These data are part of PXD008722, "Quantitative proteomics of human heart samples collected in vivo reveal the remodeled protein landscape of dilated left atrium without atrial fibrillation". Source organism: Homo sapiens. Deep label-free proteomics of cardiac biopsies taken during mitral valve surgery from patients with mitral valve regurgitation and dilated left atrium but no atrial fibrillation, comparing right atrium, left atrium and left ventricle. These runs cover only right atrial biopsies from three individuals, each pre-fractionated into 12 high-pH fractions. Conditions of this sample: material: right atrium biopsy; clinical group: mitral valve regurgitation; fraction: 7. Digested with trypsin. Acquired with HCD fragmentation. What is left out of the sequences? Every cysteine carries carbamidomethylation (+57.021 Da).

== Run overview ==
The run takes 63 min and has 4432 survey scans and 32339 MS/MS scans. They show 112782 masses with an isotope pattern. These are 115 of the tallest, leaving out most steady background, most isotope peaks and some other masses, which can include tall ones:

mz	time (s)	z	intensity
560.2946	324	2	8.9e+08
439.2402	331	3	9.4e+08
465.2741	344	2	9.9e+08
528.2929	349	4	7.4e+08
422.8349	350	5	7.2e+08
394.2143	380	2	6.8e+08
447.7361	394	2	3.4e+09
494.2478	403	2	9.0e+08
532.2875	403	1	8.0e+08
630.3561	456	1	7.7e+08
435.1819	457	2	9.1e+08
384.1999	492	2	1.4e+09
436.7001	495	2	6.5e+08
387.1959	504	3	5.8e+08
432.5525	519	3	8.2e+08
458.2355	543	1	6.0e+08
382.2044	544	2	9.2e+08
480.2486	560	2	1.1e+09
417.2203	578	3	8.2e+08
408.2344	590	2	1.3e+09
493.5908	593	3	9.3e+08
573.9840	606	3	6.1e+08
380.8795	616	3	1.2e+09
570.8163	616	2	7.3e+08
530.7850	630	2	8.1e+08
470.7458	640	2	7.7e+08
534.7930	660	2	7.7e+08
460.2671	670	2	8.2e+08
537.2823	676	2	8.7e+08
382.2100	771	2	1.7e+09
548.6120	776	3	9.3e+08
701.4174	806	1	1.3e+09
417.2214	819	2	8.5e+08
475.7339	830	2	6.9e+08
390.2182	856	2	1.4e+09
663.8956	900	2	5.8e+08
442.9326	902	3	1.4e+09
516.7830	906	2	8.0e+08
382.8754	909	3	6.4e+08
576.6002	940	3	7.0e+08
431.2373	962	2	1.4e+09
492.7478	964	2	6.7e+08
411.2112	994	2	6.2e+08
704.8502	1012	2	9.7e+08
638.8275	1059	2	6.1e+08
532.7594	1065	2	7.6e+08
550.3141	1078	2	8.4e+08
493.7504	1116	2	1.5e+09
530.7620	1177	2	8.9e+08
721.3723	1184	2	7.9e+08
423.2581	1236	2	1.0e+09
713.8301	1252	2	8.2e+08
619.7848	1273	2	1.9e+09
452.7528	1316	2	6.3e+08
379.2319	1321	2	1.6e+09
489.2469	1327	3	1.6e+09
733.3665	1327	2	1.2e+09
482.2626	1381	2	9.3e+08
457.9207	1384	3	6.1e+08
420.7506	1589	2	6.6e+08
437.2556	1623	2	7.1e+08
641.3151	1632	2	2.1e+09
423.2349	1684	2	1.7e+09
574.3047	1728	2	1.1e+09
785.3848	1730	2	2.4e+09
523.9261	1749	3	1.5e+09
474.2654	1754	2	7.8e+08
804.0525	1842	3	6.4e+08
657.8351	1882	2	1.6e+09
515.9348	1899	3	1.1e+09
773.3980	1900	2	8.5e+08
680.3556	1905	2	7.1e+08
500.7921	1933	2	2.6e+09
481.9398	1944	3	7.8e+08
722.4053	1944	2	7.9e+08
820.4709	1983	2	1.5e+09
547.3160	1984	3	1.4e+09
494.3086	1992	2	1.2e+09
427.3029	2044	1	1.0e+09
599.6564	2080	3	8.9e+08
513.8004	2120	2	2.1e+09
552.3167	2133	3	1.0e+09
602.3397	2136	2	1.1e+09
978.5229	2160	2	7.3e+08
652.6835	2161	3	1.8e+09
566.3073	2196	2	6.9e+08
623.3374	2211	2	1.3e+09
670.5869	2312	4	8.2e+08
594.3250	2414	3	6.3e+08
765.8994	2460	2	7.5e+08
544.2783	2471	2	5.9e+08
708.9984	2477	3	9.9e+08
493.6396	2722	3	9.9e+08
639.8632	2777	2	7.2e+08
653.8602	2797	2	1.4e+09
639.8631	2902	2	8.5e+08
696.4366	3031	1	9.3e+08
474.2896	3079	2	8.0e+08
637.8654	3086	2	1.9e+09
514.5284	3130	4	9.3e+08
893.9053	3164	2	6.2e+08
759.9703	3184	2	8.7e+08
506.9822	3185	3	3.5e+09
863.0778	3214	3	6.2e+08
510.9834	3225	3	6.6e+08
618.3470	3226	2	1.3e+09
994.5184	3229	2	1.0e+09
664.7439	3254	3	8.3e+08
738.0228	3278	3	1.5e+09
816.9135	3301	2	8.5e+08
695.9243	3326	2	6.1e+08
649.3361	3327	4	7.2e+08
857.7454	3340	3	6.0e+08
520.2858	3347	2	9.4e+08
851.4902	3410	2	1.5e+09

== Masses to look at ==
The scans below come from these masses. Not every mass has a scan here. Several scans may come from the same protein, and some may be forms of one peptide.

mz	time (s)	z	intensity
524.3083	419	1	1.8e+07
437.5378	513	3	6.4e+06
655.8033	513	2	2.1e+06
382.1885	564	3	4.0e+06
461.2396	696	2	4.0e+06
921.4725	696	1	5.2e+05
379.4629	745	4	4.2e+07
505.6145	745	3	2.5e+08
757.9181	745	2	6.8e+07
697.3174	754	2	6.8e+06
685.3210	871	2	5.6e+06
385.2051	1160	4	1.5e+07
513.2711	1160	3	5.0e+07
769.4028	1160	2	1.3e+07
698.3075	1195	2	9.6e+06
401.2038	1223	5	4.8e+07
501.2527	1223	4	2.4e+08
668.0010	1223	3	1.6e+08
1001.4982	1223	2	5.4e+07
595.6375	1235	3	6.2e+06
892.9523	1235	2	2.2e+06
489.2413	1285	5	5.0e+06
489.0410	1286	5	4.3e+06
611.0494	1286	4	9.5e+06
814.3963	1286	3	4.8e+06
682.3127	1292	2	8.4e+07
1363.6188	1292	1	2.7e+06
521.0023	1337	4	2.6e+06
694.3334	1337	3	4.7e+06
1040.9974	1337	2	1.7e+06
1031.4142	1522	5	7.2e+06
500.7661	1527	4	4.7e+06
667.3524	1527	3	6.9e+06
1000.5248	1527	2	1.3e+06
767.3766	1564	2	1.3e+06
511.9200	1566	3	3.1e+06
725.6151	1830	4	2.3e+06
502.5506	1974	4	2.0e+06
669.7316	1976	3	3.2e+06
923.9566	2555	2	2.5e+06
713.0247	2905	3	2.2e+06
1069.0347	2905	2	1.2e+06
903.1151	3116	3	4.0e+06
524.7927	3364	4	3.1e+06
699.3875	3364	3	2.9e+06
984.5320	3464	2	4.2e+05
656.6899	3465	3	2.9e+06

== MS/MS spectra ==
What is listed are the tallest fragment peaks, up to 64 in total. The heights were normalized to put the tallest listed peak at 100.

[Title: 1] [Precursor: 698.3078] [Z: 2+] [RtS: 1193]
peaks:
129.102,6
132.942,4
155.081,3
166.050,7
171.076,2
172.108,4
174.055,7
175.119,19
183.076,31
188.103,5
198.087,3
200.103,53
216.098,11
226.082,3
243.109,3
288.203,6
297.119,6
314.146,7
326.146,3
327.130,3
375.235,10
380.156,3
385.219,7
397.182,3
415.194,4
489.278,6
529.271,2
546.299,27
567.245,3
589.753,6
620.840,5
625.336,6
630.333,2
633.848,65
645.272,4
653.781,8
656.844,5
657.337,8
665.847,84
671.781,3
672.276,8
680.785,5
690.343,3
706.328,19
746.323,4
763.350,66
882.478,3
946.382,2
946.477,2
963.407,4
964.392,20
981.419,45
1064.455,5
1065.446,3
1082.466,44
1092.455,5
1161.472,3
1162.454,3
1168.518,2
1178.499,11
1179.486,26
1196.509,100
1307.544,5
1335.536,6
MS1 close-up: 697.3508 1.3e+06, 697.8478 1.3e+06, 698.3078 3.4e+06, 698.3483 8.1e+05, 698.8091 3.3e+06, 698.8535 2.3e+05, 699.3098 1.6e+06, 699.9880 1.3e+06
Ions assigned:
175.119 → y1 +R
288.203 → y2 +L
375.235 → y3 +S
489.278 → y4 +N
546.299 → y5 +G
706.328 → y6 +C
763.350 → y7 +G
981.419 → y8 +W[Dioxidation]
1082.466 → y9 +T
1196.509 → y10 +N
200.103 → b2 +AQ
314.146 → b3 +N
415.194 → b4 +T
529.271 → y5-NH3
746.323 → y7-NH3
963.407 → y8-H2O
964.392 → y8-NH3
1064.455 → y9-H2O
1065.446 → y9-NH3
1178.499 → y10-H2O
1179.486 → y10-NH3
589.753 → y10-H2O++
1307.544 → y11-NH3
653.781 → y11-H2O++
183.076 → b2-NH3
297.119 → b3-NH3
397.182 → b4-H2O
672.276 → b6-H2O
172.108 → a2
188.103 → int NT-CO
198.087 → int NT-H2O
216.098 → int NT
243.109 → int QN
Top candidate: AQNTW[Dioxidation]GCGNSLR
ID confidence: probable
Close rivals: none in contention
From: Prelamin-A/C (LMNA, P02545)

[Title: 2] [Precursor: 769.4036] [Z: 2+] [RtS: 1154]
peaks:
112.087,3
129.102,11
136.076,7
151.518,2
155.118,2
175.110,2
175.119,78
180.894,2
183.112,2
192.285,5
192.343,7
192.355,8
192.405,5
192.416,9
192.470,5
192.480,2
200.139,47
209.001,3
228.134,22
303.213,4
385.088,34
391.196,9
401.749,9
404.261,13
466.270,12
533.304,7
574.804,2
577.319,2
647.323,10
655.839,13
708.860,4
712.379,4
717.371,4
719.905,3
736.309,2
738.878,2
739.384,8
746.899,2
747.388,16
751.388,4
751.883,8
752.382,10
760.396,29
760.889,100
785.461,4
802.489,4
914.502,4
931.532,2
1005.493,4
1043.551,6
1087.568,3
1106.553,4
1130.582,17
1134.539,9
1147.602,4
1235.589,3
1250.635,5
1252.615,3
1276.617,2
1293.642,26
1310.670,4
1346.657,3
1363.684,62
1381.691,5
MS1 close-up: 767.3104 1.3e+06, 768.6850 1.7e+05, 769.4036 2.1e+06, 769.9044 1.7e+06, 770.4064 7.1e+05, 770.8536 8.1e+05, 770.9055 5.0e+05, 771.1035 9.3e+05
Ions assigned:
175.119 → y1 +R
303.213 → y2 +K
404.261 → y3 +T
533.304 → y4 +E
802.489 → y6 +LR
401.749 → y6++
931.532 → y7 +E
466.270 → y7++
1147.602 → y9 +SE
1310.670 → y10 +Y
655.839 → y10++
712.379 → y11++ +I
228.134 → b2 +NI
391.196 → b3 +Y
736.309 → b6 +SEE
1005.493 → b8 +LR
1134.539 → b9 +E
1235.589 → b10 +T
1363.684 → b11 +K
785.461 → y6-NH3
914.502 → y7-NH3
1043.551 → y8-NH3
1130.582 → y9-NH3
1293.642 → y10-NH3
647.323 → y10-NH3++
1346.657 → b11-NH3
200.139 → a2
1106.553 → a9
760.396 → prec-H2O++
760.889 → prec-NH3++
112.087 → immonium R-NH3
136.076 → immonium Y
Top candidate: NIYSEELRETKR
ID confidence: secure
Close rivals: none in contention
From: Prelamin-A/C (LMNA, P02545)

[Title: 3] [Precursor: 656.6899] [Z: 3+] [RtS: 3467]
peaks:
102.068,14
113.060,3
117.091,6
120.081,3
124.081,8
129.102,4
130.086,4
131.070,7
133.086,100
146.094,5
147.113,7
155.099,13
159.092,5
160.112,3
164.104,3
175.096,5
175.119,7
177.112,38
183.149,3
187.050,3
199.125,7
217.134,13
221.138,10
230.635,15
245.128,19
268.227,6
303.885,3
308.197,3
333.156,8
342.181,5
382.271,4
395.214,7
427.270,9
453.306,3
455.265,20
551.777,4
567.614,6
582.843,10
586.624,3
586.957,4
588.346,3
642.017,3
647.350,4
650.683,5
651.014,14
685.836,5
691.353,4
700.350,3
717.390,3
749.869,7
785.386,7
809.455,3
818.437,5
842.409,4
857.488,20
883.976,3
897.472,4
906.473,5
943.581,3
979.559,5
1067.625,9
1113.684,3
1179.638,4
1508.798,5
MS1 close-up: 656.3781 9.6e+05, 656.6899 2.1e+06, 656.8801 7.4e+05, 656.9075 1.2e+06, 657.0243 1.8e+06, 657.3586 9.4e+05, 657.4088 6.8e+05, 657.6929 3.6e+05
Ions assigned:
175.119 → y1 +R
230.635 → y3++ +RE
395.214 → y6++ +TID
551.777 → y9++ +PSE
567.614 → y14+++
268.227 → b1 +[Myristoyl]-G
382.271 → b2 +N
453.306 → b3 +A
1179.638 → b9
1508.798 → b12 +TID
897.472 → b14++ +RE
685.836 → y11-NH3++
749.869 → y12-NH3++
785.386 → y13-NH3++
842.409 → y14-NH3++
650.683 → prec-H2O+++
651.014 → prec-NH3+++
Top candidate: [Myristoyl]-GNAQERPSETIDRER
ID confidence: probable
Close rivals: none in contention
From: Nucleolar protein 3 (NOL3, O60936)

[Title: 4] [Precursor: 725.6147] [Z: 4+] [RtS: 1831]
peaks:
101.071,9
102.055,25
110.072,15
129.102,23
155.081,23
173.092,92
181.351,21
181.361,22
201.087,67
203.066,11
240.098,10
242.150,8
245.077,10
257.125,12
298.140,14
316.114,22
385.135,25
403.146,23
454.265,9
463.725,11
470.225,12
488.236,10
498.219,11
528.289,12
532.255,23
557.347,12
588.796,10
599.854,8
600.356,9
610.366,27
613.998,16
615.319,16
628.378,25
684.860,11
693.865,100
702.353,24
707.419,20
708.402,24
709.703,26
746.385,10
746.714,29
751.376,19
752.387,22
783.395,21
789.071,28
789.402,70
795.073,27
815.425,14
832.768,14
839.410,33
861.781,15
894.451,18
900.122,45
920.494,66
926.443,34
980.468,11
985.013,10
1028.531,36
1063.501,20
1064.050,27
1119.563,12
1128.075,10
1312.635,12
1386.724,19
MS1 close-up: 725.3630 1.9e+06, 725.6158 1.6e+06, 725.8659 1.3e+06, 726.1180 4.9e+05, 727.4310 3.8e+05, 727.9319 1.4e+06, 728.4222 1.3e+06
Ions assigned:
528.289 → y5
615.319 → y6 +S
702.353 → y7 +S
839.410 → y8 +H
926.443 → y9 +S
463.725 → y9++
1063.501 → y10 +H
532.255 → y10++
588.796 → y11++ +L
1386.724 → y13 +PL
693.865 → y13++
751.376 → y14++ +D
815.425 → y15++ +K
920.494 → y17++ +PL
613.998 → y17+++
985.013 → y18++ +E
1028.531 → y19++ +S
1064.050 → y20++ +A
709.703 → y20+++
1128.075 → y21++ +Q
752.387 → y21+++
795.073 → y22+++ +Q
832.768 → y23+++ +I
861.781 → y24+++ +S
900.122 → y25+++ +D
201.087 → b2 +AE
316.114 → b3 +D
403.146 → b4 +S
684.860 → y13-H2O++
1119.563 → y21-NH3++
385.135 → b4-H2O
498.219 → b5-H2O
173.092 → a2
203.066 → int DS
242.150 → int IQ
245.077 → int ED
257.125 → int QQ
454.265 → int PLKD
101.071 → immonium Q
102.055 → immonium E
110.072 → immonium H
Top candidate: AEDSIQQASEPLKDPLLHSHSSPAGQR at M+1
ID confidence: secure
Close rivals: none in contention
From: Xin actin-binding repeat-containing protein 1 (XIRP1, Q702N8)

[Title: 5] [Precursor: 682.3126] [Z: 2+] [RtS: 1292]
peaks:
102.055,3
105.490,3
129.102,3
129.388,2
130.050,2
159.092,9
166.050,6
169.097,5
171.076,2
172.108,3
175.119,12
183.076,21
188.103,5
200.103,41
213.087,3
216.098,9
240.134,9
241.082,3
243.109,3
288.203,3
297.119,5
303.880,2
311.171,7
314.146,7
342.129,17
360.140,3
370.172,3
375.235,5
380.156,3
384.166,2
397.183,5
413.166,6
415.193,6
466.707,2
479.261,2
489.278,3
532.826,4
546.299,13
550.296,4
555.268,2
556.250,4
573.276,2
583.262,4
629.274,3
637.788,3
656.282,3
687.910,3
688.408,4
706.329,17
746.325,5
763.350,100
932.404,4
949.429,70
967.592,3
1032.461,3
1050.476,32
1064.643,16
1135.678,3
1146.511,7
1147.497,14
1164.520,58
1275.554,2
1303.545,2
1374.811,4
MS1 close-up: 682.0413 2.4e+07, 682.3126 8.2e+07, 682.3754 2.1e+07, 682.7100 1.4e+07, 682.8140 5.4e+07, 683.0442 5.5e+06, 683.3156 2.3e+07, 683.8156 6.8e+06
Relative to scan 1, the neutral mass is about 31.99 Da lighter. Recurring here: that scan's b4, y1, y2, y3, y4, y5, y6 and y7. Shifted by that mass: that scan's y8 to 949.429, y9 to 1050.476, y10 to 1164.520.
Ions assigned:
175.119 → y1 +R
288.203 → y2 +L
375.235 → y3 +S
489.278 → y4 +N
546.299 → y5 +G
706.329 → y6 +C
763.350 → y7 +G
949.429 → y8 +W
1050.476 → y9 +T
1164.520 → y10 +N
200.103 → b2 +AQ
314.146 → b3 +N
415.193 → b4 +T
746.325 → y7-NH3
932.404 → y8-NH3
466.707 → y8-NH3++
1032.461 → y9-H2O
1146.511 → y10-H2O
1147.497 → y10-NH3
1275.554 → y11-NH3
637.788 → y11-H2O++
183.076 → b2-NH3
297.119 → b3-NH3
397.183 → b4-H2O
583.262 → b5-H2O
172.108 → a2
188.103 → int NT-CO
216.098 → int NT
243.109 → int QN
159.092 → immonium W
Top candidate: AQNTWGCGNSLR
ID confidence: secure
Close rivals: none in contention
From: Prelamin-A/C (LMNA, P02545)

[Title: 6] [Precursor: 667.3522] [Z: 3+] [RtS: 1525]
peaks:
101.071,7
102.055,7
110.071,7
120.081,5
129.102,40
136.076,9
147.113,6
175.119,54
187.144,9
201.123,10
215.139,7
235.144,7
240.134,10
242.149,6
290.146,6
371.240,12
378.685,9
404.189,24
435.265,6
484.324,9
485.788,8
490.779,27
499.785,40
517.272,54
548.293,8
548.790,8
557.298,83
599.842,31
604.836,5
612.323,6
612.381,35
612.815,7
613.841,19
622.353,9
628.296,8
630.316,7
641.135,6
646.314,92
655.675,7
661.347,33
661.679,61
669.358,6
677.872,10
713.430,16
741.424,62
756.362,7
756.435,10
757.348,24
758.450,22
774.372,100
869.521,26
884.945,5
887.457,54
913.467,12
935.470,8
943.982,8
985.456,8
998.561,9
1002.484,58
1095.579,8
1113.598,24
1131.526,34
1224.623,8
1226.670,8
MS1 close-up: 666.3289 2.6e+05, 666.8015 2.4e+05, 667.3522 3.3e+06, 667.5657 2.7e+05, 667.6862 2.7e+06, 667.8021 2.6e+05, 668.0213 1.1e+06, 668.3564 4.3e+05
Ions assigned:
175.119 → y1 +R
290.146 → y2 +D
404.189 → y3 +N
517.272 → y4 +L
646.314 → y5 +E
774.372 → y6 +Q
887.457 → y7 +L
1002.484 → y8 +D
1131.526 → y9 +E
630.316 → y10++ +K
943.982 → y15++
215.139 → b2 +IT
371.240 → b3 +R
484.324 → b4 +L
612.381 → b5 +Q
741.424 → b6 +E
869.521 → b7 +K
435.265 → b7++
998.561 → b8 +E
499.785 → b8++
1113.598 → b9 +D
557.298 → b9++
1226.670 → b10 +L
613.841 → b10++
677.872 → b11++ +Q
913.467 → b15++
756.362 → y6-H2O
757.348 → y6-NH3
378.685 → y6-H2O++
985.456 → y8-NH3
884.945 → y14-NH3++
935.470 → y15-NH3++
490.779 → b8-H2O++
1095.579 → b9-H2O
548.293 → b9-H2O++
548.790 → b9-NH3++
604.836 → b10-H2O++
669.358 → b11-NH3++
187.144 → a2
713.430 → a6
661.347 → prec-H2O+++
661.679 → prec-NH3+++
242.149 → int LQ
101.071 → immonium Q
102.055 → immonium E
Top candidate: ITRLQEKEDLQELNDR
ID confidence: secure
Close rivals: none in contention
From: Prelamin-A/C (LMNA, P02545)

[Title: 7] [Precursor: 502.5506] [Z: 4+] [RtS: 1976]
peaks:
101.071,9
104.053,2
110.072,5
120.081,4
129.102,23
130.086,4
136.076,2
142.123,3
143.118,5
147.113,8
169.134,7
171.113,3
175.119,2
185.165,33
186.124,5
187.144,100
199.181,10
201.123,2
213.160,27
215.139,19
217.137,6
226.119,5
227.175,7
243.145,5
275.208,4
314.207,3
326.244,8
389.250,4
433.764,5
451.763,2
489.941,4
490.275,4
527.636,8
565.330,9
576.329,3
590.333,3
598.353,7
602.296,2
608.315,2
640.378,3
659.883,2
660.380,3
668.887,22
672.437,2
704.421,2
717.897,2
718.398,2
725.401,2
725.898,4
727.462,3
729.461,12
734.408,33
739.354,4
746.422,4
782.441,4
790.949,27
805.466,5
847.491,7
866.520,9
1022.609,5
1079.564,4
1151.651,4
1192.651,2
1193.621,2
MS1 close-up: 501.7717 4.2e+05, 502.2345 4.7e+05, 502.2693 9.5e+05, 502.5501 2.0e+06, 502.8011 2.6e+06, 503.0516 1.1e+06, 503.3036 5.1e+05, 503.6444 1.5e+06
Ions assigned:
147.113 → y1 +K
275.208 → y2 +K
389.250 → y3 +N
672.437 → y6 +GLI
729.461 → y7 +G
866.520 → y8 +H
433.764 → y8++
1022.609 → y10 +GV
1151.651 → y11 +E
576.329 → y11++
640.378 → y12++ +K
668.887 → y13++ +G
734.408 → y14++ +M
489.941 → y14+++
790.949 → y15++ +L
527.636 → y15+++
847.491 → y16++ +L
565.330 → y16+++
598.353 → y17+++ +V
215.139 → b2 +TL
314.207 → b3 +V
129.102 → y1-H2O
130.086 → y1-NH3
659.883 → y13-H2O++
660.380 → y13-NH3++
725.401 → y14-H2O++
725.898 → y14-NH3++
782.441 → y15-NH3++
187.144 → a2
143.118 → int GL-CO
171.113 → int GL
185.165 → int LV-CO
186.124 → int GK
199.181 → int LL-CO
213.160 → int LV
227.175 → int LL
243.145 → int NK
326.244 → int LVL
104.053 → immonium M
110.072 → immonium H
490.275 → y14+++ isotope
Top candidate: TLVLLMGKEGVHGGLINKK
ID confidence: secure
Close rivals: none in contention
From: Profilin-1 (PFN1, P07737)

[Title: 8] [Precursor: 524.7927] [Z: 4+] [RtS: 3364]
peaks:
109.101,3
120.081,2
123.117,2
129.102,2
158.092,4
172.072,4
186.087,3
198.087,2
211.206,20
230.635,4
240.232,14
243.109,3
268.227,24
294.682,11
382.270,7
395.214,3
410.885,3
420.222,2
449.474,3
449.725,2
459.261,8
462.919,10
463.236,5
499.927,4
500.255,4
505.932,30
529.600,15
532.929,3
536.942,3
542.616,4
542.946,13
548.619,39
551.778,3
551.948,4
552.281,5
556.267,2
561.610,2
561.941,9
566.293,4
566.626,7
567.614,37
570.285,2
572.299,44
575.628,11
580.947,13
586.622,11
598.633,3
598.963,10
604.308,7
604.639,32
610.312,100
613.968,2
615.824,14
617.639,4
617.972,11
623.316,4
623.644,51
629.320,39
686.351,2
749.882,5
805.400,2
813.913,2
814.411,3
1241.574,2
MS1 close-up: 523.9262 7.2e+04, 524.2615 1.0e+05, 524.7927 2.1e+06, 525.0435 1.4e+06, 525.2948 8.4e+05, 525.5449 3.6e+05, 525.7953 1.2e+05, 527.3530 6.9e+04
Relative to scan 3, this peptide measures about 128.09 Da heavier. The peaks in common include scan 3's b1 and b2. Shifted by that mass, divided by the ion's charge: that scan's y3++ to 294.682 (y4++ here), y6++ to 459.261 (y7++ here), y9++ to 615.824 (y10++ here), y14+++ to 610.312 (y15+++ here).
Ions assigned:
294.682 → y4++
459.261 → y7++ +TID
615.824 → y10++ +PSE
410.885 → y10+++
462.919 → y11+++ +R
505.932 → y12+++ +E
548.619 → y13+++ +Q
572.299 → y14+++ +A
610.312 → y15+++ +N
268.227 → b1 +[Myristoyl]-G
382.270 → b2 +N
129.102 → y1-H2O
686.351 → y5-NH3
749.882 → y12-NH3++
813.913 → y13-NH3++
240.232 → a1
158.092 → int NA-CO
186.087 → int NA
814.411 → y13-NH3++ isotope
Top candidate: [Myristoyl]-GNAQERPSETIDRERK
ID confidence: probable
Close rivals: none in contention
From: Nucleolar protein 3 (NOL3, O60936)

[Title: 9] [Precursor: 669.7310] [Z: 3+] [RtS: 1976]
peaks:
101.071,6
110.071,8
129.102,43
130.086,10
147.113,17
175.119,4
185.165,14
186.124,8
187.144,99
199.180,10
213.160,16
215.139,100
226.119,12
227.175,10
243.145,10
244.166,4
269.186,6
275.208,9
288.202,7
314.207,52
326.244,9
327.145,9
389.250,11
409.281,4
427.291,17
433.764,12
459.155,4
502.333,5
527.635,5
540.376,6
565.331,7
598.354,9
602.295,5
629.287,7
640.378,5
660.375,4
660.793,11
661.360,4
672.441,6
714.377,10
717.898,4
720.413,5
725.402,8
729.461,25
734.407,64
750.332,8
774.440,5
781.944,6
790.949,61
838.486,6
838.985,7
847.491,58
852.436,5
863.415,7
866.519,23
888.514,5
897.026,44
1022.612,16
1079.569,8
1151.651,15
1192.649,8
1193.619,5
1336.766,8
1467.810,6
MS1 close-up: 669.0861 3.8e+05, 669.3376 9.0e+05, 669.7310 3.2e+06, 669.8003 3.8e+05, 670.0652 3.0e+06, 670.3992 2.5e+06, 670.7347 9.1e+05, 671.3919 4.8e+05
The same neutral mass as scan 7, in a different charge state and at about the same time. Recurring here: scan 7's y10, y11, y12++, y14++, y15++, y16++, y16+++ and y17+++.
Ions assigned:
147.113 → y1 +K
275.208 → y2 +K
389.250 → y3 +N
502.333 → y4 +I
672.441 → y6 +GL
729.461 → y7 +G
866.519 → y8 +H
433.764 → y8++
1022.612 → y10 +GV
1151.651 → y11 +E
640.378 → y12++ +K
1336.766 → y13 +G
1467.810 → y14 +M
734.407 → y14++
790.949 → y15++ +L
847.491 → y16++ +L
565.331 → y16+++
897.026 → y17++ +V
598.354 → y17+++
215.139 → b2 +TL
314.207 → b3 +V
427.291 → b4 +L
540.376 → b5 +L
129.102 → y1-H2O
130.086 → y1-NH3
660.375 → y13-NH3++
725.402 → y14-H2O++
781.944 → y15-H2O++
838.486 → y16-H2O++
838.985 → y16-NH3++
888.514 → y17-NH3++
409.281 → b4-H2O
187.144 → a2
185.165 → int LV-CO
186.124 → int GK
199.180 → int LL-CO
213.160 → int LV
227.175 → int LL
243.145 → int NK
326.244 → int LVL
110.071 → immonium H
Top candidate: TLVLLMGKEGVHGGLINKK
ID confidence: secure
Close rivals: none in contention
From: Profilin-1 (PFN1, P07737)

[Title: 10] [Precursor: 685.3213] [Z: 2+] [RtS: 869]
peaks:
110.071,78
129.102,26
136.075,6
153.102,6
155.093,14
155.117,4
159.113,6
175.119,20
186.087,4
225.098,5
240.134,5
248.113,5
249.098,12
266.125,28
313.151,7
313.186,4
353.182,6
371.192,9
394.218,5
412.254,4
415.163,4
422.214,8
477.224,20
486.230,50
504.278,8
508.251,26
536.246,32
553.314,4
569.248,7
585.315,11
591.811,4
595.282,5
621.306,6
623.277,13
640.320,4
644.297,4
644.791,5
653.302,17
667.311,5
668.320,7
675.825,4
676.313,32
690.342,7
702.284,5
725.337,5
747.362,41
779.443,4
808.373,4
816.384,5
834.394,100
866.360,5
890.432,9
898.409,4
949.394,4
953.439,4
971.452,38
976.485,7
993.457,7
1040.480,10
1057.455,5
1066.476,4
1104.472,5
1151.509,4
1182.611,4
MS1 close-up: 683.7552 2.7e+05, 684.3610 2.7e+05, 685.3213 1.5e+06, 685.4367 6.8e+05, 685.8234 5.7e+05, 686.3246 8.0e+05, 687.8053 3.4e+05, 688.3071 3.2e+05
Ions assigned:
175.119 → y1 +R
504.278 → y4 +TVE
690.342 → y6 +GE
747.362 → y7 +G
834.394 → y8 +S
971.452 → y9 +H
486.230 → y9++
536.246 → b5
623.277 → b6 +S
866.360 → b9 +GGE
1066.476 → b11 +TV
816.384 → y8-H2O
953.439 → y9-H2O
477.224 → y9-H2O++
949.394 → b10-H2O
508.251 → a5
595.282 → a6
676.313 → prec-H2O++
225.098 → int HS
110.071 → immonium H
Top candidate: [Gln->pyro-Glu]-QSSIHSGGETVER
ID confidence: secure
Close rivals: none in contention
From: Isoform 6 of Titin (TTN, Q8WZ42-6)

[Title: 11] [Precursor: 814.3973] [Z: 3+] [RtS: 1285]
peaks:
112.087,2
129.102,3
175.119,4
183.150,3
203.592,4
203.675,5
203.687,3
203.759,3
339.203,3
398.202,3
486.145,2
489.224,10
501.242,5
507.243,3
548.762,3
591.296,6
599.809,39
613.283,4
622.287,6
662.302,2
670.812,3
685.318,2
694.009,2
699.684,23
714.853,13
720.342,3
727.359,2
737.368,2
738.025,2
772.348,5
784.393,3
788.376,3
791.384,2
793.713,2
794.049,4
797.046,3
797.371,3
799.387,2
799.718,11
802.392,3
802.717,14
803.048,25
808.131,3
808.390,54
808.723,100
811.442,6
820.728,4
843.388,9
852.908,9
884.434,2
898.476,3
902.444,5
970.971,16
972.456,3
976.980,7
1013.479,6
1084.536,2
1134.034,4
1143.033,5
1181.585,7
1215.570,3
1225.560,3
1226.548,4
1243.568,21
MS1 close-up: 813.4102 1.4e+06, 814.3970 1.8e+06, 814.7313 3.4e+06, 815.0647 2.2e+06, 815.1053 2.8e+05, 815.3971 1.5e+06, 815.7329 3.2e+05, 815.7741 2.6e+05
Ions assigned:
175.119 → y1 +R
489.224 → y4 +PCG
599.809 → y11++
714.853 → y13++ +TE
852.908 → y15++ +FE
902.444 → y16++ +V
970.971 → y17++ +H
699.684 → y18+++ +R
738.025 → y19+++ +D
501.242 → b4
737.368 → b6 +HV
884.434 → b7 +F
1013.479 → b8 +E
507.243 → b8++
1243.568 → b10 +TE
622.287 → b10++
670.812 → b11++ +P
727.359 → b12++ +L
791.384 → b13++ +Q
976.980 → b17++
1134.034 → b20++ +PCG
685.318 → y6-NH3
772.348 → y7-NH3
843.388 → y8-NH3
1084.536 → y10-NH3
1181.585 → y11-NH3
591.296 → y11-NH3++
720.342 → b6-NH3
548.762 → b9-H2O++
1225.560 → b10-H2O
1226.548 → b10-NH3
613.283 → b10-H2O++
662.302 → b11-NH3++
1215.570 → a10
808.390 → prec-H2O+++
808.723 → prec-NH3+++
339.203 → int PLQ
112.087 → immonium R-NH3
Top candidate: QTDRHVFETEPLQASGRPCGR
ID confidence: secure
Close rivals: none in contention
From: Xin actin-binding repeat-containing protein 1 (XIRP1, Q702N8)

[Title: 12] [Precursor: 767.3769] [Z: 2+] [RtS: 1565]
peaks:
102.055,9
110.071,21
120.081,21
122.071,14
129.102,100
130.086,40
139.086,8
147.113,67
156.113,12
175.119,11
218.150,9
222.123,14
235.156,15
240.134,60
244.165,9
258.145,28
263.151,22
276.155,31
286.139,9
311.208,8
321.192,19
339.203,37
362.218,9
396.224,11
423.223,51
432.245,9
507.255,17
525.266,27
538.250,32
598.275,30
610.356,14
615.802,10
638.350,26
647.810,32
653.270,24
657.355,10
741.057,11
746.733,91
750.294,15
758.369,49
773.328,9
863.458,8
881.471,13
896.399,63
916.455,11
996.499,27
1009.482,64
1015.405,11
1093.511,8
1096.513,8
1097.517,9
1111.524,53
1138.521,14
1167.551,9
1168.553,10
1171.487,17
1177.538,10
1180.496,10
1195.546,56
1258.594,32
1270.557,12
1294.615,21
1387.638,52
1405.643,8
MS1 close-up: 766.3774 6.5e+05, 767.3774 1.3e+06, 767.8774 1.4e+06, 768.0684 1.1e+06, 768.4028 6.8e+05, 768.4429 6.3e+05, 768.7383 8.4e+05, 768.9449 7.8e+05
Ions assigned:
147.113 → y1 +K
276.155 → y2 +E
423.223 → y3 +F
538.250 → y4 +D
896.399 → y7 +KDD
1009.482 → y8 +L
1138.521 → y9 +E
1195.546 → y10 +G
598.275 → y10++
1294.615 → y11 +V
647.810 → y11++
240.134 → b2 +[Gln->pyro-Glu]-QK
339.203 → b3 +V
396.224 → b4 +G
525.266 → b5 +E
638.350 → b6 +L
881.471 → b8 +KD
996.499 → b9 +D
1111.524 → b10 +D
1258.594 → b11 +F
1387.638 → b12 +E
129.102 → y1-H2O
130.086 → y1-NH3
258.145 → y2-H2O
750.294 → y6-H2O
1177.538 → y10-H2O
222.123 → b2-H2O
321.192 → b3-H2O
507.255 → b5-H2O
863.458 → b8-H2O
1093.511 → b10-H2O
311.208 → a3
610.356 → a6
758.369 → prec-H2O++
286.139 → int VGE
102.055 → immonium E
120.081 → immonium F
Top candidate: [Gln->pyro-Glu]-QKVGELKDDDFEK
ID confidence: secure
Close rivals: none in contention
From: Dual specificity mitogen-activated protein kinase kinase 1 (MAP2K1, Q02750)

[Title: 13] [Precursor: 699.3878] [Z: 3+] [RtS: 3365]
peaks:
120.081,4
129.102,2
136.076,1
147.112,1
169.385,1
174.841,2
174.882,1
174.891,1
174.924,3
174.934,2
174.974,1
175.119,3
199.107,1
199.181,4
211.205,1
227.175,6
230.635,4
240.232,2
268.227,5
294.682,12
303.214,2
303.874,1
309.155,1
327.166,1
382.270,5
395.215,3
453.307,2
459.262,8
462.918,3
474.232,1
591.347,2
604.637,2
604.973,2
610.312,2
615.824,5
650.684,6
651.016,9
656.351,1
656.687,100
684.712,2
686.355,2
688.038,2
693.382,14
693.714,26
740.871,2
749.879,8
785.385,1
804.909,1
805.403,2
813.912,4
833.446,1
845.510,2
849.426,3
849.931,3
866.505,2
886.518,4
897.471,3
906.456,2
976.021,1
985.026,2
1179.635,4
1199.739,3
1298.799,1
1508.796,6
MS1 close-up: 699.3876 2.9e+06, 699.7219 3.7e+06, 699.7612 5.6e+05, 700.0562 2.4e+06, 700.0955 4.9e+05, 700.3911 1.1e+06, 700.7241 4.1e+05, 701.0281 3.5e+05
Same neutral mass as scan 8, at another charge and at about the same time. Recurring here: that scan's b1, b2, y4++, y7++, y10++ and y15+++.
Ions assigned:
147.112 → y1 +K
303.214 → y2 +R
294.682 → y4++ +RE
459.262 → y7++ +TID
615.824 → y10++ +PSE
610.312 → y15+++
268.227 → b1 +[Myristoyl]-G
382.270 → b2 +N
453.307 → b3 +A
866.505 → b6 +QER
1179.635 → b9 +PSE
1508.796 → b12 +TID
897.471 → b14++ +RE
129.102 → y1-H2O
686.355 → y5-NH3
749.879 → y12-NH3++
813.912 → y13-NH3++
849.426 → y14-NH3++
906.456 → y15-NH3++
240.232 → a1
693.382 → prec-H2O+++
693.714 → prec-NH3+++
849.931 → y14-NH3++ isotope
Top candidate: [Myristoyl]-GNAQERPSETIDRERK
ID confidence: probable
Close rivals: none in contention
From: Nucleolar protein 3 (NOL3, O60936)

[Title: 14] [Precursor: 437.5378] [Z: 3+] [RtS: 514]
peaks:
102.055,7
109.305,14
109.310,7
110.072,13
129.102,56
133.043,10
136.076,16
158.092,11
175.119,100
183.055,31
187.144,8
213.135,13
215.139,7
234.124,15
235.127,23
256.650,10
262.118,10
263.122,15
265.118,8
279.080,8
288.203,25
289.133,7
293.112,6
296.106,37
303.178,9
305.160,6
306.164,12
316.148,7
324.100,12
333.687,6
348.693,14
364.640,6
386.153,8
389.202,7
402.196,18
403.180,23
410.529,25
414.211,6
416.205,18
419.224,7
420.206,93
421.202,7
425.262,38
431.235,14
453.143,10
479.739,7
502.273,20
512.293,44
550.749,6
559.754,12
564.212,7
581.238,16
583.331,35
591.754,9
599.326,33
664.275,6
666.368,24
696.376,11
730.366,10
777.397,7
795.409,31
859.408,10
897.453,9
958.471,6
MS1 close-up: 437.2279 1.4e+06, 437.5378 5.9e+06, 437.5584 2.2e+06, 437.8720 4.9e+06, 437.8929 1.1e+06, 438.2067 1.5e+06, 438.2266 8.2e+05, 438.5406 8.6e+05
Ions assigned:
175.119 → y1 +R
288.203 → y2 +L
425.262 → y3 +H
213.135 → y3++
512.293 → y4 +S
256.650 → y4++
583.331 → y5 +A
730.366 → y6 +M[Oxidation]
859.408 → y7 +E
591.754 → y9++ +CY
289.133 → b2 +KC
581.238 → b4 +YE
364.640 → b5++ +M[Oxidation]
158.092 → y1-NH3
666.368 → y6-CH4SO
795.409 → y7-CH4SO
421.202 → y7-H2O++
958.471 → y8-CH4SO
559.754 → y9-CH4SO++
564.212 → b4-NH3
664.275 → b5-CH4SO
416.205 → prec-CH4SO+++
453.143 → int CYE
102.055 → immonium E
110.072 → immonium H
133.043 → immonium C(cam)
136.076 → immonium Y
Top candidate: KCYEM[Oxidation]ASHLR
ID confidence: secure
Close rivals: none in contention
From: Profilin-1 (PFN1, P07737)

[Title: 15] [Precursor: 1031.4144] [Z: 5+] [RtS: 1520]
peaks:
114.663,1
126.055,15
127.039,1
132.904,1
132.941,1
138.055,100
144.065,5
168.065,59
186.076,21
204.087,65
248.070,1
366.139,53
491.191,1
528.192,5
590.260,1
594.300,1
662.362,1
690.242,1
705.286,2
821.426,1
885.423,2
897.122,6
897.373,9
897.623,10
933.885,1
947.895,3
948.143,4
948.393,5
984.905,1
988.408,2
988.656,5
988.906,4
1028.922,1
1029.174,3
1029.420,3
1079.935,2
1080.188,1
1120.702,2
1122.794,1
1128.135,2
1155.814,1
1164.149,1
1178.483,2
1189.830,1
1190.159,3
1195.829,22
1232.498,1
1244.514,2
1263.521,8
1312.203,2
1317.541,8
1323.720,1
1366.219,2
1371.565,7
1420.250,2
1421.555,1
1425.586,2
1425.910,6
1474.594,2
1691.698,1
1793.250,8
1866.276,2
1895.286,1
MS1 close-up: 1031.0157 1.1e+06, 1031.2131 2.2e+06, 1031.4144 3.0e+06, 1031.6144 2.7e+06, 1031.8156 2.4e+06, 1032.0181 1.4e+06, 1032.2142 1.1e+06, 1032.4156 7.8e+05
Ions assigned:
594.300 → y5
821.426 → y7 +NI
248.070 → b2 +SC
491.191 → b4 +KD
590.260 → b5 +V
705.286 → b6 +D
1178.483 → b10
138.055 → HexNAc fragment
144.065 → HexNAc fragment
168.065 → HexNAc-2H2O
186.076 → HexNAc-H2O
204.087 → HexNAc
366.139 → HexHexNAc
528.192 → Hex2HexNAc
897.122 → Y1++++
947.895 → Y2++++
988.408 → Y3++++
1028.922 → Y4++++
1128.135 → Y0+++
1195.829 → Y1+++
1244.514 → Y1+Fuc+++
1263.521 → Y2+++
1312.203 → Y2+Fuc+++
1317.541 → Y3+++
1371.565 → Y4+++
1425.586 → Y5+++
1691.698 → Y0++
1793.250 → Y1++
1866.276 → Y1+Fuc++
897.373 → Y1++++ isotope
897.623 → Y1++++ 2nd isotope
948.143 → Y2++++ isotope
948.393 → Y2++++ 2nd isotope
988.656 → Y3++++ isotope
988.906 → Y3++++ 2nd isotope
1029.174 → Y4++++ isotope
1029.420 → Y4++++ 2nd isotope
1425.910 → Y5+++ isotope
Top candidate: SCKDVDECALGTHN[Glycan:HexNAc4Hex5Fuc1]CSEAETCHNIQGSFR at M+2
ID confidence: probable
Close rivals: none in contention
From: Fibulin-2 (FBLN2, P98095)

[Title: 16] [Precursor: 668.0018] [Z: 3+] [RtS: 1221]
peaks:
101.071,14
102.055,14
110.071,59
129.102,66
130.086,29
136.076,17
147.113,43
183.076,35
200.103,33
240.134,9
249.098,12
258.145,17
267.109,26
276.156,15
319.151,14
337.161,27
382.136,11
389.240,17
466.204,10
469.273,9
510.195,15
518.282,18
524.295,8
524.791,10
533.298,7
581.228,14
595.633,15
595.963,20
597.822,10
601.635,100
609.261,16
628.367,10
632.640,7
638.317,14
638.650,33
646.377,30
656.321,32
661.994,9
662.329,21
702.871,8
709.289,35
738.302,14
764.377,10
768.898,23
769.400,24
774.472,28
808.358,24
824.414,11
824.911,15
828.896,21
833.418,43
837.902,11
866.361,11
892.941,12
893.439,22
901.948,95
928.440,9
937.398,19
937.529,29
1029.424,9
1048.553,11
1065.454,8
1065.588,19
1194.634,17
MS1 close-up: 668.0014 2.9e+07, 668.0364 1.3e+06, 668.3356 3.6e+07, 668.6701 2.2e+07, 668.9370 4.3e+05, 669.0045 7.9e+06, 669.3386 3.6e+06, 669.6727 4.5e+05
Ions assigned:
147.113 → y1 +K
276.156 → y2 +E
389.240 → y3 +L
518.282 → y4 +E
646.377 → y5 +K
774.472 → y6 +K
937.529 → y7 +Y
469.273 → y7++
1065.588 → y8 +Q
533.298 → y8++
1194.634 → y9 +E
597.822 → y9++
768.898 → y12++ +DQV
833.418 → y13++ +E
901.948 → y14++ +H
601.635 → y14+++
200.103 → b2 +AQ
337.161 → b3 +H
466.204 → b4 +E
581.228 → b5 +D
709.289 → b6 +Q
808.358 → b7 +V
937.398 → b8 +E
1065.454 → b9 +Q
928.440 → b15++
129.102 → y1-H2O
130.086 → y1-NH3
258.145 → y2-H2O
628.367 → y5-H2O
524.295 → y8-H2O++
524.791 → y8-NH3++
702.871 → y11-NH3++
824.414 → y13-H2O++
824.911 → y13-NH3++
892.941 → y14-H2O++
893.439 → y14-NH3++
183.076 → b2-NH3
319.151 → b3-H2O
661.994 → prec-H2O+++
662.329 → prec-NH3+++
249.098 → int HE-H2O
267.109 → int HE
382.136 → int HED
510.195 → int QHED
101.071 → immonium Q
102.055 → immonium E
110.071 → immonium H
136.076 → immonium Y
769.400 → y12++ isotope
Top candidate: AQHEDQVEQYKKELEK
ID confidence: secure
Close rivals: none in contention
From: Prelamin-A/C (LMNA, P02545)

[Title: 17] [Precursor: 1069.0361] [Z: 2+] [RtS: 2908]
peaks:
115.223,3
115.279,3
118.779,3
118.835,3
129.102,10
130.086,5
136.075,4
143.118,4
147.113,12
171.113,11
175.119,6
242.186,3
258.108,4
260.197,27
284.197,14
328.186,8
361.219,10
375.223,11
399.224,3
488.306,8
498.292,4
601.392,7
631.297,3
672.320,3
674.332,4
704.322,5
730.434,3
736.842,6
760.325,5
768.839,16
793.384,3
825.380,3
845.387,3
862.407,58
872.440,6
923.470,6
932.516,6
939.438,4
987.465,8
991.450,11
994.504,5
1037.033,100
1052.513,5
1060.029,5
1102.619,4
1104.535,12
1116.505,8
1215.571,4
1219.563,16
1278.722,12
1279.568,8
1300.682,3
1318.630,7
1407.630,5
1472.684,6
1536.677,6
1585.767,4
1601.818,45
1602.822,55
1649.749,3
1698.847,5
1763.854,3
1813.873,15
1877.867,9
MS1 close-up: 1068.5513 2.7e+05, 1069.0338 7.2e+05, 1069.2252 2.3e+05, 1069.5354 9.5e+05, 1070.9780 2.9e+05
Ions assigned:
147.113 → y1 +K
260.197 → y2 +I
375.223 → y3 +D
488.306 → y4 +L
601.392 → y5 +L
730.434 → y6 +E
631.297 → b5
872.440 → b7 +QL
987.465 → b8 +D
1116.505 → b9 +E
1279.568 → b10 +Y
1407.630 → b11 +Q
704.322 → b11++
1536.677 → b12 +E
768.839 → b12++
1649.749 → b13 +L
825.380 → b13++
1877.867 → b15 +LD
939.438 → b15++
129.102 → y1-H2O
130.086 → y1-NH3
242.186 → y2-H2O
923.470 → b8-CH4SO
1052.513 → b9-CH4SO
1215.571 → b10-CH4SO
760.325 → b12-NH3++
1585.767 → b13-CH4SO
1698.847 → b14-CH4SO
1813.873 → b15-CH4SO
1037.033 → prec-CH4SO++
1060.029 → prec-H2O++
136.075 → immonium Y
Top candidate: ARM[Oxidation]QQQLDEYQELLDIK
ID confidence: secure
Close rivals: none in contention
From: Prelamin-A/C (LMNA, P02545)

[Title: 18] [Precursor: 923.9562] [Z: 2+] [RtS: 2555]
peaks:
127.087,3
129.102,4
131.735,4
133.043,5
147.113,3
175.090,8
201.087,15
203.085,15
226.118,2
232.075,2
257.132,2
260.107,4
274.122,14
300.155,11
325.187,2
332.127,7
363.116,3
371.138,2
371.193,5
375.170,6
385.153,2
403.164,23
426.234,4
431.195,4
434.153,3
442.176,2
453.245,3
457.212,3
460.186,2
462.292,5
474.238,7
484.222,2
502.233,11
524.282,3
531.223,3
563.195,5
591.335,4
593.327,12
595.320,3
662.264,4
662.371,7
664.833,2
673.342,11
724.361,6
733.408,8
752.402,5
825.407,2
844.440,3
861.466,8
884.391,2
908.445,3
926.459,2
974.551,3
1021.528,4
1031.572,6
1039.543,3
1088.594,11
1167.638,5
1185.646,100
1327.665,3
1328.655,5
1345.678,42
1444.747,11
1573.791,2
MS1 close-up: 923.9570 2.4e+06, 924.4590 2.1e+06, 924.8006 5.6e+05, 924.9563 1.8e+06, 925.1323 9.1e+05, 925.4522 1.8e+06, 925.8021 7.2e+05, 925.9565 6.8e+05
Ions assigned:
147.113 → y1 +K
462.292 → y4 +TTL
591.335 → y5 +E
662.371 → y6 +A
733.408 → y7 +A
861.466 → y8 +Q
974.551 → y9 +L
1031.572 → y10 +G
1088.594 → y11 +G
1185.646 → y12 +P
593.327 → y12++
1345.678 → y13 +C
673.342 → y13++
1444.747 → y14 +V
1573.791 → y15 +E
203.085 → b2 +AM
274.122 → b3 +A
403.164 → b4 +E
502.233 → b5 +V
662.264 → b6 +C
129.102 → y1-H2O
844.440 → y8-NH3
1167.638 → y12-H2O
1327.665 → y13-H2O
1328.655 → y13-NH3
664.833 → y13-NH3++
385.153 → b4-H2O
484.222 → b5-H2O
175.090 → a2
375.170 → a4
474.238 → a5
201.087 → int AE
260.107 → int VC
300.155 → int AEV
325.187 → int PGGL
332.127 → int MAE
431.195 → int MAEV
453.245 → int PGGLQ
460.186 → int AEVC
524.282 → int PGGLQA
133.043 → immonium C(cam)
Top candidate: AMAEVCPGGLQAAETTLK
ID confidence: secure
Close rivals: none in contention
From: Xin actin-binding repeat-containing protein 1 (XIRP1, Q702N8)

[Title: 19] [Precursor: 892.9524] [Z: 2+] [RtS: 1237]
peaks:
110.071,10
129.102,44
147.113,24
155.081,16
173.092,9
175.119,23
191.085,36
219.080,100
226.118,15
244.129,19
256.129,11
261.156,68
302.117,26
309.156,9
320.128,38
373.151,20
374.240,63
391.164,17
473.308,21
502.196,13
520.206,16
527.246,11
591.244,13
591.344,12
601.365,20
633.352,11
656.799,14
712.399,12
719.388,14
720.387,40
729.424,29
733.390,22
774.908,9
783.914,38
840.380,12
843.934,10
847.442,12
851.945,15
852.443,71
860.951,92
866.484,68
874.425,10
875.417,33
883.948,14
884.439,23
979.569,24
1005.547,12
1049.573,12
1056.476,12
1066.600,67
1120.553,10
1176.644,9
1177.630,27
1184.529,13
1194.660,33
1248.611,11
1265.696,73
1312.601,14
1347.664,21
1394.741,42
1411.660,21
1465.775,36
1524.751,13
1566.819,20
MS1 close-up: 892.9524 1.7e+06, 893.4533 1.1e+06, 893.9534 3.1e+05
Ions assigned:
147.113 → y1 +K
261.156 → y2 +N
374.240 → y3 +L
473.308 → y4 +V
601.365 → y5 +Q
729.424 → y6 +Q
866.484 → y7 +H
979.569 → y8 +L
1066.600 → y9 +S
1194.660 → y10 +Q
1265.696 → y11 +A
633.352 → y11++
1394.741 → y12 +E
1465.775 → y13 +A
733.390 → y13++
1566.819 → y14 +T
783.914 → y14++
219.080 → b2 +M[Oxidation]A
320.128 → b3 +T
391.164 → b4 +A
520.206 → b5 +E
591.244 → b6 +A
1056.476 → b10
1184.529 → b11 +Q
1312.601 → b12 +Q
656.799 → b12++
1411.660 → b13 +V
1524.751 → b14 +L
129.102 → y1-H2O
244.129 → y2-NH3
712.399 → y6-NH3
1049.573 → y9-NH3
1176.644 → y10-H2O
1177.630 → y10-NH3
774.908 → y14-H2O++
155.081 → b2-CH4SO
256.129 → b3-CH4SO
302.117 → b3-H2O
373.151 → b4-H2O
502.196 → b5-H2O
527.246 → b6-CH4SO
1347.664 → b13-CH4SO
191.085 → a2
860.951 → prec-CH4SO++
883.948 → prec-H2O++
884.439 → prec-NH3++
173.092 → int AT
110.071 → immonium H
Top candidate: M[Oxidation]ATAEAQSLHQQVLNK
ID confidence: secure
Close rivals: none in contention
From: Xin actin-binding repeat-containing protein 1 (XIRP1, Q702N8)

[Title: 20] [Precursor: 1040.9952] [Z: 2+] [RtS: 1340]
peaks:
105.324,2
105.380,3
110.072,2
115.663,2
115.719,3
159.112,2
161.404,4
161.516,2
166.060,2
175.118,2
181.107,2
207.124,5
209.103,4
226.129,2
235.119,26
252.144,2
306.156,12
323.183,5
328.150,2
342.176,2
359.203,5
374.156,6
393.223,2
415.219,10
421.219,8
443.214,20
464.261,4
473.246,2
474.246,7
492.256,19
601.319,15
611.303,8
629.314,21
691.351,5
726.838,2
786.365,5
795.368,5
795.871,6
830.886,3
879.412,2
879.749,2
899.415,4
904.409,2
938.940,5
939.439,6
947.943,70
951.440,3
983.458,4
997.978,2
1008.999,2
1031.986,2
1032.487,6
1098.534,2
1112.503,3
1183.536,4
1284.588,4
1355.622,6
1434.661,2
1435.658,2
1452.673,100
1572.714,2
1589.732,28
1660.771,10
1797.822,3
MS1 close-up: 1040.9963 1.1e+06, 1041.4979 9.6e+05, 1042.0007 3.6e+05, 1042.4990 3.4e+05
Ions assigned:
175.118 → y1 +R
359.203 → y3 +PS
473.246 → y4 +N
691.351 → y6 +FA
983.458 → y8 +YE
1112.503 → y9 +E
1183.536 → y10 +A
1284.588 → y11 +T
1355.622 → y12 +A
1452.673 → y13 +P
726.838 → y13++
1589.732 → y14 +H
795.368 → y14++
1660.771 → y15 +A
830.886 → y15++
1797.822 → y16 +H
899.415 → y16++
947.943 → y17++ +P
421.219 → b4
492.256 → b5 +A
629.314 → b6 +H
1098.534 → b11
342.176 → y3-NH3
1434.661 → y13-H2O
1435.658 → y13-NH3
1572.714 → y14-NH3
786.365 → y14-H2O++
938.940 → y17-H2O++
939.439 → y17-NH3++
474.246 → b5-H2O
611.303 → b6-H2O
795.871 → b15-H2O++
159.112 → a2
393.223 → a4
464.261 → a5
601.319 → a6
1031.986 → prec-H2O++
1032.487 → prec-NH3++
181.107 → int HA-CO
207.124 → int PH-CO
209.103 → int HA
235.119 → int PH
306.156 → int PHA
443.214 → int PHAH
110.072 → immonium H
Top candidate: SVPHAHPATAEYEFANPSR
ID confidence: secure
Close rivals: none in contention
From: Heat shock protein beta-2 (HSPB2, Q16082)

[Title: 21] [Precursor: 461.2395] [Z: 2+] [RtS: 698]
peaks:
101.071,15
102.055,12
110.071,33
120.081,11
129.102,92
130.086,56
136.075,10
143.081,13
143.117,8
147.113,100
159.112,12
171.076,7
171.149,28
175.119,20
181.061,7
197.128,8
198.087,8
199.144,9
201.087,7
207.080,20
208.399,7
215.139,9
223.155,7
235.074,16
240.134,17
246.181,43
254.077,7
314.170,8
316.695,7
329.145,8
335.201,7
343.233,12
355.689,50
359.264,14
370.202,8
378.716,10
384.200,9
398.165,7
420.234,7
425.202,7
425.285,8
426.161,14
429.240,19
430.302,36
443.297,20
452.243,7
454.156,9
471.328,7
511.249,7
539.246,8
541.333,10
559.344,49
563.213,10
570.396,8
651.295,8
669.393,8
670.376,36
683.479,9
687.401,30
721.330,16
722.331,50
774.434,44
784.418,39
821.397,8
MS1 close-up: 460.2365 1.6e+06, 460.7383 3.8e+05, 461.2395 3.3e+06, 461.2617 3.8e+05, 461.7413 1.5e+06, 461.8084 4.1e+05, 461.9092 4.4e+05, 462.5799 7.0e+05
Ions assigned:
147.113 → y1 +K
246.181 → y2 +V
359.264 → y3 +L
430.302 → y4 +A
559.344 → y5 +E
687.401 → y6 +Q
774.434 → y7 +S
235.074 → b2 +M[Oxidation]S
563.213 → b5 +QEA
129.102 → y1-H2O
130.086 → y1-NH3
541.333 → y5-H2O
669.393 → y6-H2O
670.376 → y6-NH3
335.201 → y6-H2O++
378.716 → y7-H2O++
171.076 → b2-CH4SO
207.080 → a2
429.240 → prec-CH4SO++
201.087 → int EA
314.170 → int EAL
329.145 → int QEA
101.071 → immonium Q
102.055 → immonium E
Top candidate: M[Oxidation]SQEALVK
ID confidence: secure
Close rivals: none in contention
From: Isoform 6 of Titin (TTN, Q8WZ42-6)

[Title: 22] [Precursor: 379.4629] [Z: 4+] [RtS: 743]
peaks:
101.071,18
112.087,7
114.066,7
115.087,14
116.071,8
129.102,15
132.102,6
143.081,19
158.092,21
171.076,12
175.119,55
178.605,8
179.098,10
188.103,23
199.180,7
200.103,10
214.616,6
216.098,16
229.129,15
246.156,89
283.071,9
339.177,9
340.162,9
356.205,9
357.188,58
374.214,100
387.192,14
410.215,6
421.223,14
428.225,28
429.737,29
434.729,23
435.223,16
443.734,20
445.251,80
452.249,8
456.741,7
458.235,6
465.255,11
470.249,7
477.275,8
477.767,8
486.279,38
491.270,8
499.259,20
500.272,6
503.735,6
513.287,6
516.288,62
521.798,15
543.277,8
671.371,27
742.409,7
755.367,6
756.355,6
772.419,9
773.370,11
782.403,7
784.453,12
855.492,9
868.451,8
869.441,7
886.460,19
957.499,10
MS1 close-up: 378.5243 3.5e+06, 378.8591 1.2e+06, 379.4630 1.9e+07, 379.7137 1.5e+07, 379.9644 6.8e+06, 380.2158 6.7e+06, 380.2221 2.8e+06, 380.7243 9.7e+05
Ions assigned:
175.119 → y1 +R
246.156 → y2 +A
374.214 → y3 +Q
445.251 → y4 +A
516.288 → y5 +A
216.098 → b2 +NT
773.370 → b7
387.192 → b7++
886.460 → b8 +L
443.734 → b8++
500.272 → b9++ +I
158.092 → y1-NH3
229.129 → y2-NH3
356.205 → y3-H2O
357.188 → y3-NH3
179.098 → y3-NH3++
428.225 → y4-NH3
214.616 → y4-NH3++
499.259 → y5-NH3
755.367 → b7-H2O
756.355 → b7-NH3
868.451 → b8-H2O
869.441 → b8-NH3
434.729 → b8-H2O++
435.223 → b8-NH3++
491.270 → b9-H2O++
188.103 → a2
115.087 → int AA-CO
143.081 → int AA
200.103 → int AQ
101.071 → immonium Q
112.087 → immonium R-NH3
Top candidate: NTKKEGDLIAAQAR
ID confidence: secure
Close rivals: none in contention
From: Prelamin-A/C (LMNA, P02545)

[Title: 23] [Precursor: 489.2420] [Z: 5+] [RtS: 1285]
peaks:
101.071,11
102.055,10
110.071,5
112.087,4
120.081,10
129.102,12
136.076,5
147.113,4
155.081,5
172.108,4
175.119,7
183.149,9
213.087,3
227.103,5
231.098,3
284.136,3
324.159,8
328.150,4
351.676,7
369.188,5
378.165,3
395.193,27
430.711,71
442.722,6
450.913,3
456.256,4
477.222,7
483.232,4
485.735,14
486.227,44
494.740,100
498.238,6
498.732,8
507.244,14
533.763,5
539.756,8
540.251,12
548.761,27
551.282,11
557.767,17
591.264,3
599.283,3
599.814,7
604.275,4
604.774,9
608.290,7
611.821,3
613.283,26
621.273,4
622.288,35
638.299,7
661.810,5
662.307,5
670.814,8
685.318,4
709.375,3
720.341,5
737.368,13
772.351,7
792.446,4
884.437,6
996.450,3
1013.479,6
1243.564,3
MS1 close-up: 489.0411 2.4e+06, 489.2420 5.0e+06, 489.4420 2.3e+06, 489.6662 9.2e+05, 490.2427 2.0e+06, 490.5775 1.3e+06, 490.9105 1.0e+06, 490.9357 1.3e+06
Ions assigned:
175.119 → y1 +R
351.676 → y6++
395.193 → y7++ +S
430.711 → y8++ +A
494.740 → y9++ +Q
551.282 → y10++ +L
599.814 → y11++ +P
638.299 → b5
737.368 → b6 +V
369.188 → b6++
884.437 → b7 +F
442.722 → b7++
1013.479 → b8 +E
507.244 → b8++
557.767 → b9++ +T
1243.564 → b10 +E
622.288 → b10++
670.814 → b11++ +P
685.318 → y6-NH3
772.351 → y7-NH3
485.735 → y9-H2O++
486.227 → y9-NH3++
213.087 → b2-NH3
483.232 → b4-H2O
621.273 → b5-NH3
720.341 → b6-NH3
996.450 → b8-NH3
498.238 → b8-H2O++
498.732 → b8-NH3++
548.761 → b9-H2O++
613.283 → b10-H2O++
661.810 → b11-H2O++
662.307 → b11-NH3++
101.071 → a1
709.375 → a6
227.103 → int EP
231.098 → int ET
328.150 → int TEP
378.165 → int FET
102.055 → immonium E
110.071 → immonium H
112.087 → immonium R-NH3
120.081 → immonium F
Top candidate: QTDRHVFETEPLQASGRPCGR at M+1
ID confidence: secure
Close rivals: none in contention
From: Xin actin-binding repeat-containing protein 1 (XIRP1, Q702N8)

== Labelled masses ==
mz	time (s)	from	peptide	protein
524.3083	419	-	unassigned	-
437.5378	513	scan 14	KCYEM[Oxidation]ASHLR	PFN1
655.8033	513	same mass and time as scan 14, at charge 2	KCYEM[Oxidation]ASHLR	PFN1
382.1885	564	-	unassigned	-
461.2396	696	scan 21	M[Oxidation]SQEALVK	TTN
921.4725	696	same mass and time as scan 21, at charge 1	M[Oxidation]SQEALVK	TTN
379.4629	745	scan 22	NTKKEGDLIAAQAR	LMNA
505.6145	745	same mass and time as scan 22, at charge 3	NTKKEGDLIAAQAR	LMNA
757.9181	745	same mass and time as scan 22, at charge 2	NTKKEGDLIAAQAR	LMNA
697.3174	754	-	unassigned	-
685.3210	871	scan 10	[Gln->pyro-Glu]-QSSIHSGGETVER	TTN
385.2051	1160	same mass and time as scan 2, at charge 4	NIYSEELRETKR	LMNA
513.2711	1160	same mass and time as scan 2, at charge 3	NIYSEELRETKR	LMNA
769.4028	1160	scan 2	NIYSEELRETKR	LMNA
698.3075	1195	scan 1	AQNTW[Dioxidation]GCGNSLR	LMNA
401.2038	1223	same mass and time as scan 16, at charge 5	AQHEDQVEQYKKELEK	LMNA
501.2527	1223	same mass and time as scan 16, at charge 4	AQHEDQVEQYKKELEK	LMNA
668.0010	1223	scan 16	AQHEDQVEQYKKELEK	LMNA
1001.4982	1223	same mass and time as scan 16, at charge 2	AQHEDQVEQYKKELEK	LMNA
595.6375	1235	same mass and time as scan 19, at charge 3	M[Oxidation]ATAEAQSLHQQVLNK	XIRP1
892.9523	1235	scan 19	M[Oxidation]ATAEAQSLHQQVLNK	XIRP1
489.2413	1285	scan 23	QTDRHVFETEPLQASGRPCGR at M+1	XIRP1
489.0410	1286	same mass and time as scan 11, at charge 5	QTDRHVFETEPLQASGRPCGR	XIRP1
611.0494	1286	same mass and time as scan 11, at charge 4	QTDRHVFETEPLQASGRPCGR	XIRP1
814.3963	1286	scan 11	QTDRHVFETEPLQASGRPCGR	XIRP1
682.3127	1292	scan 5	AQNTWGCGNSLR	LMNA
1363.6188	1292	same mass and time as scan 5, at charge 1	AQNTWGCGNSLR	LMNA
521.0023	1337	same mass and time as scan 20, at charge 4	SVPHAHPATAEYEFANPSR	HSPB2
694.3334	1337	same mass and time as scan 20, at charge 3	SVPHAHPATAEYEFANPSR	HSPB2
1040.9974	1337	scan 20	SVPHAHPATAEYEFANPSR	HSPB2
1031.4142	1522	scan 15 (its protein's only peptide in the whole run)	SCKDVDECALGTHN[Glycan:HexNAc4Hex5Fuc1]CSEAETCHNIQGSFR at M+2	FBLN2 (rests on one peptide)
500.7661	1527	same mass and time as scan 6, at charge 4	ITRLQEKEDLQELNDR	LMNA
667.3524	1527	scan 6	ITRLQEKEDLQELNDR	LMNA
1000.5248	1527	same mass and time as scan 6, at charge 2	ITRLQEKEDLQELNDR	LMNA
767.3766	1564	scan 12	[Gln->pyro-Glu]-QKVGELKDDDFEK	MAP2K1
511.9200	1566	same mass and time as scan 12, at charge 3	[Gln->pyro-Glu]-QKVGELKDDDFEK	MAP2K1
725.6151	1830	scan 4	AEDSIQQASEPLKDPLLHSHSSPAGQR at M+1	XIRP1
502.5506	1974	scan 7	TLVLLMGKEGVHGGLINKK	PFN1
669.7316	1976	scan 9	TLVLLMGKEGVHGGLINKK	PFN1
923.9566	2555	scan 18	AMAEVCPGGLQAAETTLK	XIRP1
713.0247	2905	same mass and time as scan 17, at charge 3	ARM[Oxidation]QQQLDEYQELLDIK	LMNA
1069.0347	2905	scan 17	ARM[Oxidation]QQQLDEYQELLDIK	LMNA
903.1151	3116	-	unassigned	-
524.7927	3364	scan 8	[Myristoyl]-GNAQERPSETIDRERK	NOL3
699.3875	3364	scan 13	[Myristoyl]-GNAQERPSETIDRERK	NOL3
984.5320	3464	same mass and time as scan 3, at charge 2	[Myristoyl]-GNAQERPSETIDRER	NOL3
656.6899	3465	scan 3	[Myristoyl]-GNAQERPSETIDRER	NOL3

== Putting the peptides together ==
- Scans 1, 2, 5, 6, 16, 17 and 22: 6 peptides of Prelamin-A/C (LMNA, P02545). These scans cover residues 26-41, 120-133, 209-220, 250-265, 350-366 and 516-527 of its 664 residues.
- Scans 3, 8 and 13: 2 peptides of Nucleolar protein 3 (NOL3, O60936). These scans cover residues 2-17 of its 208 residues.
- Scans 4, 11, 18, 19 and 23: 4 peptides of Xin actin-binding repeat-containing protein 1 (XIRP1, Q702N8). These scans cover residues 657-677, 1060-1075, 1210-1227 and 1276-1302 of its 1843 residues.
- Scans 7, 9 and 14: 2 peptides of Profilin-1 (PFN1, P07737). These scans cover residues 109-136 of its 140 residues.
- Scans 10 and 21: 2 peptides of Isoform 6 of Titin (TTN, Q8WZ42-6). These scans cover residues 3808-3815 and 5015-5027 of its 5604 residues.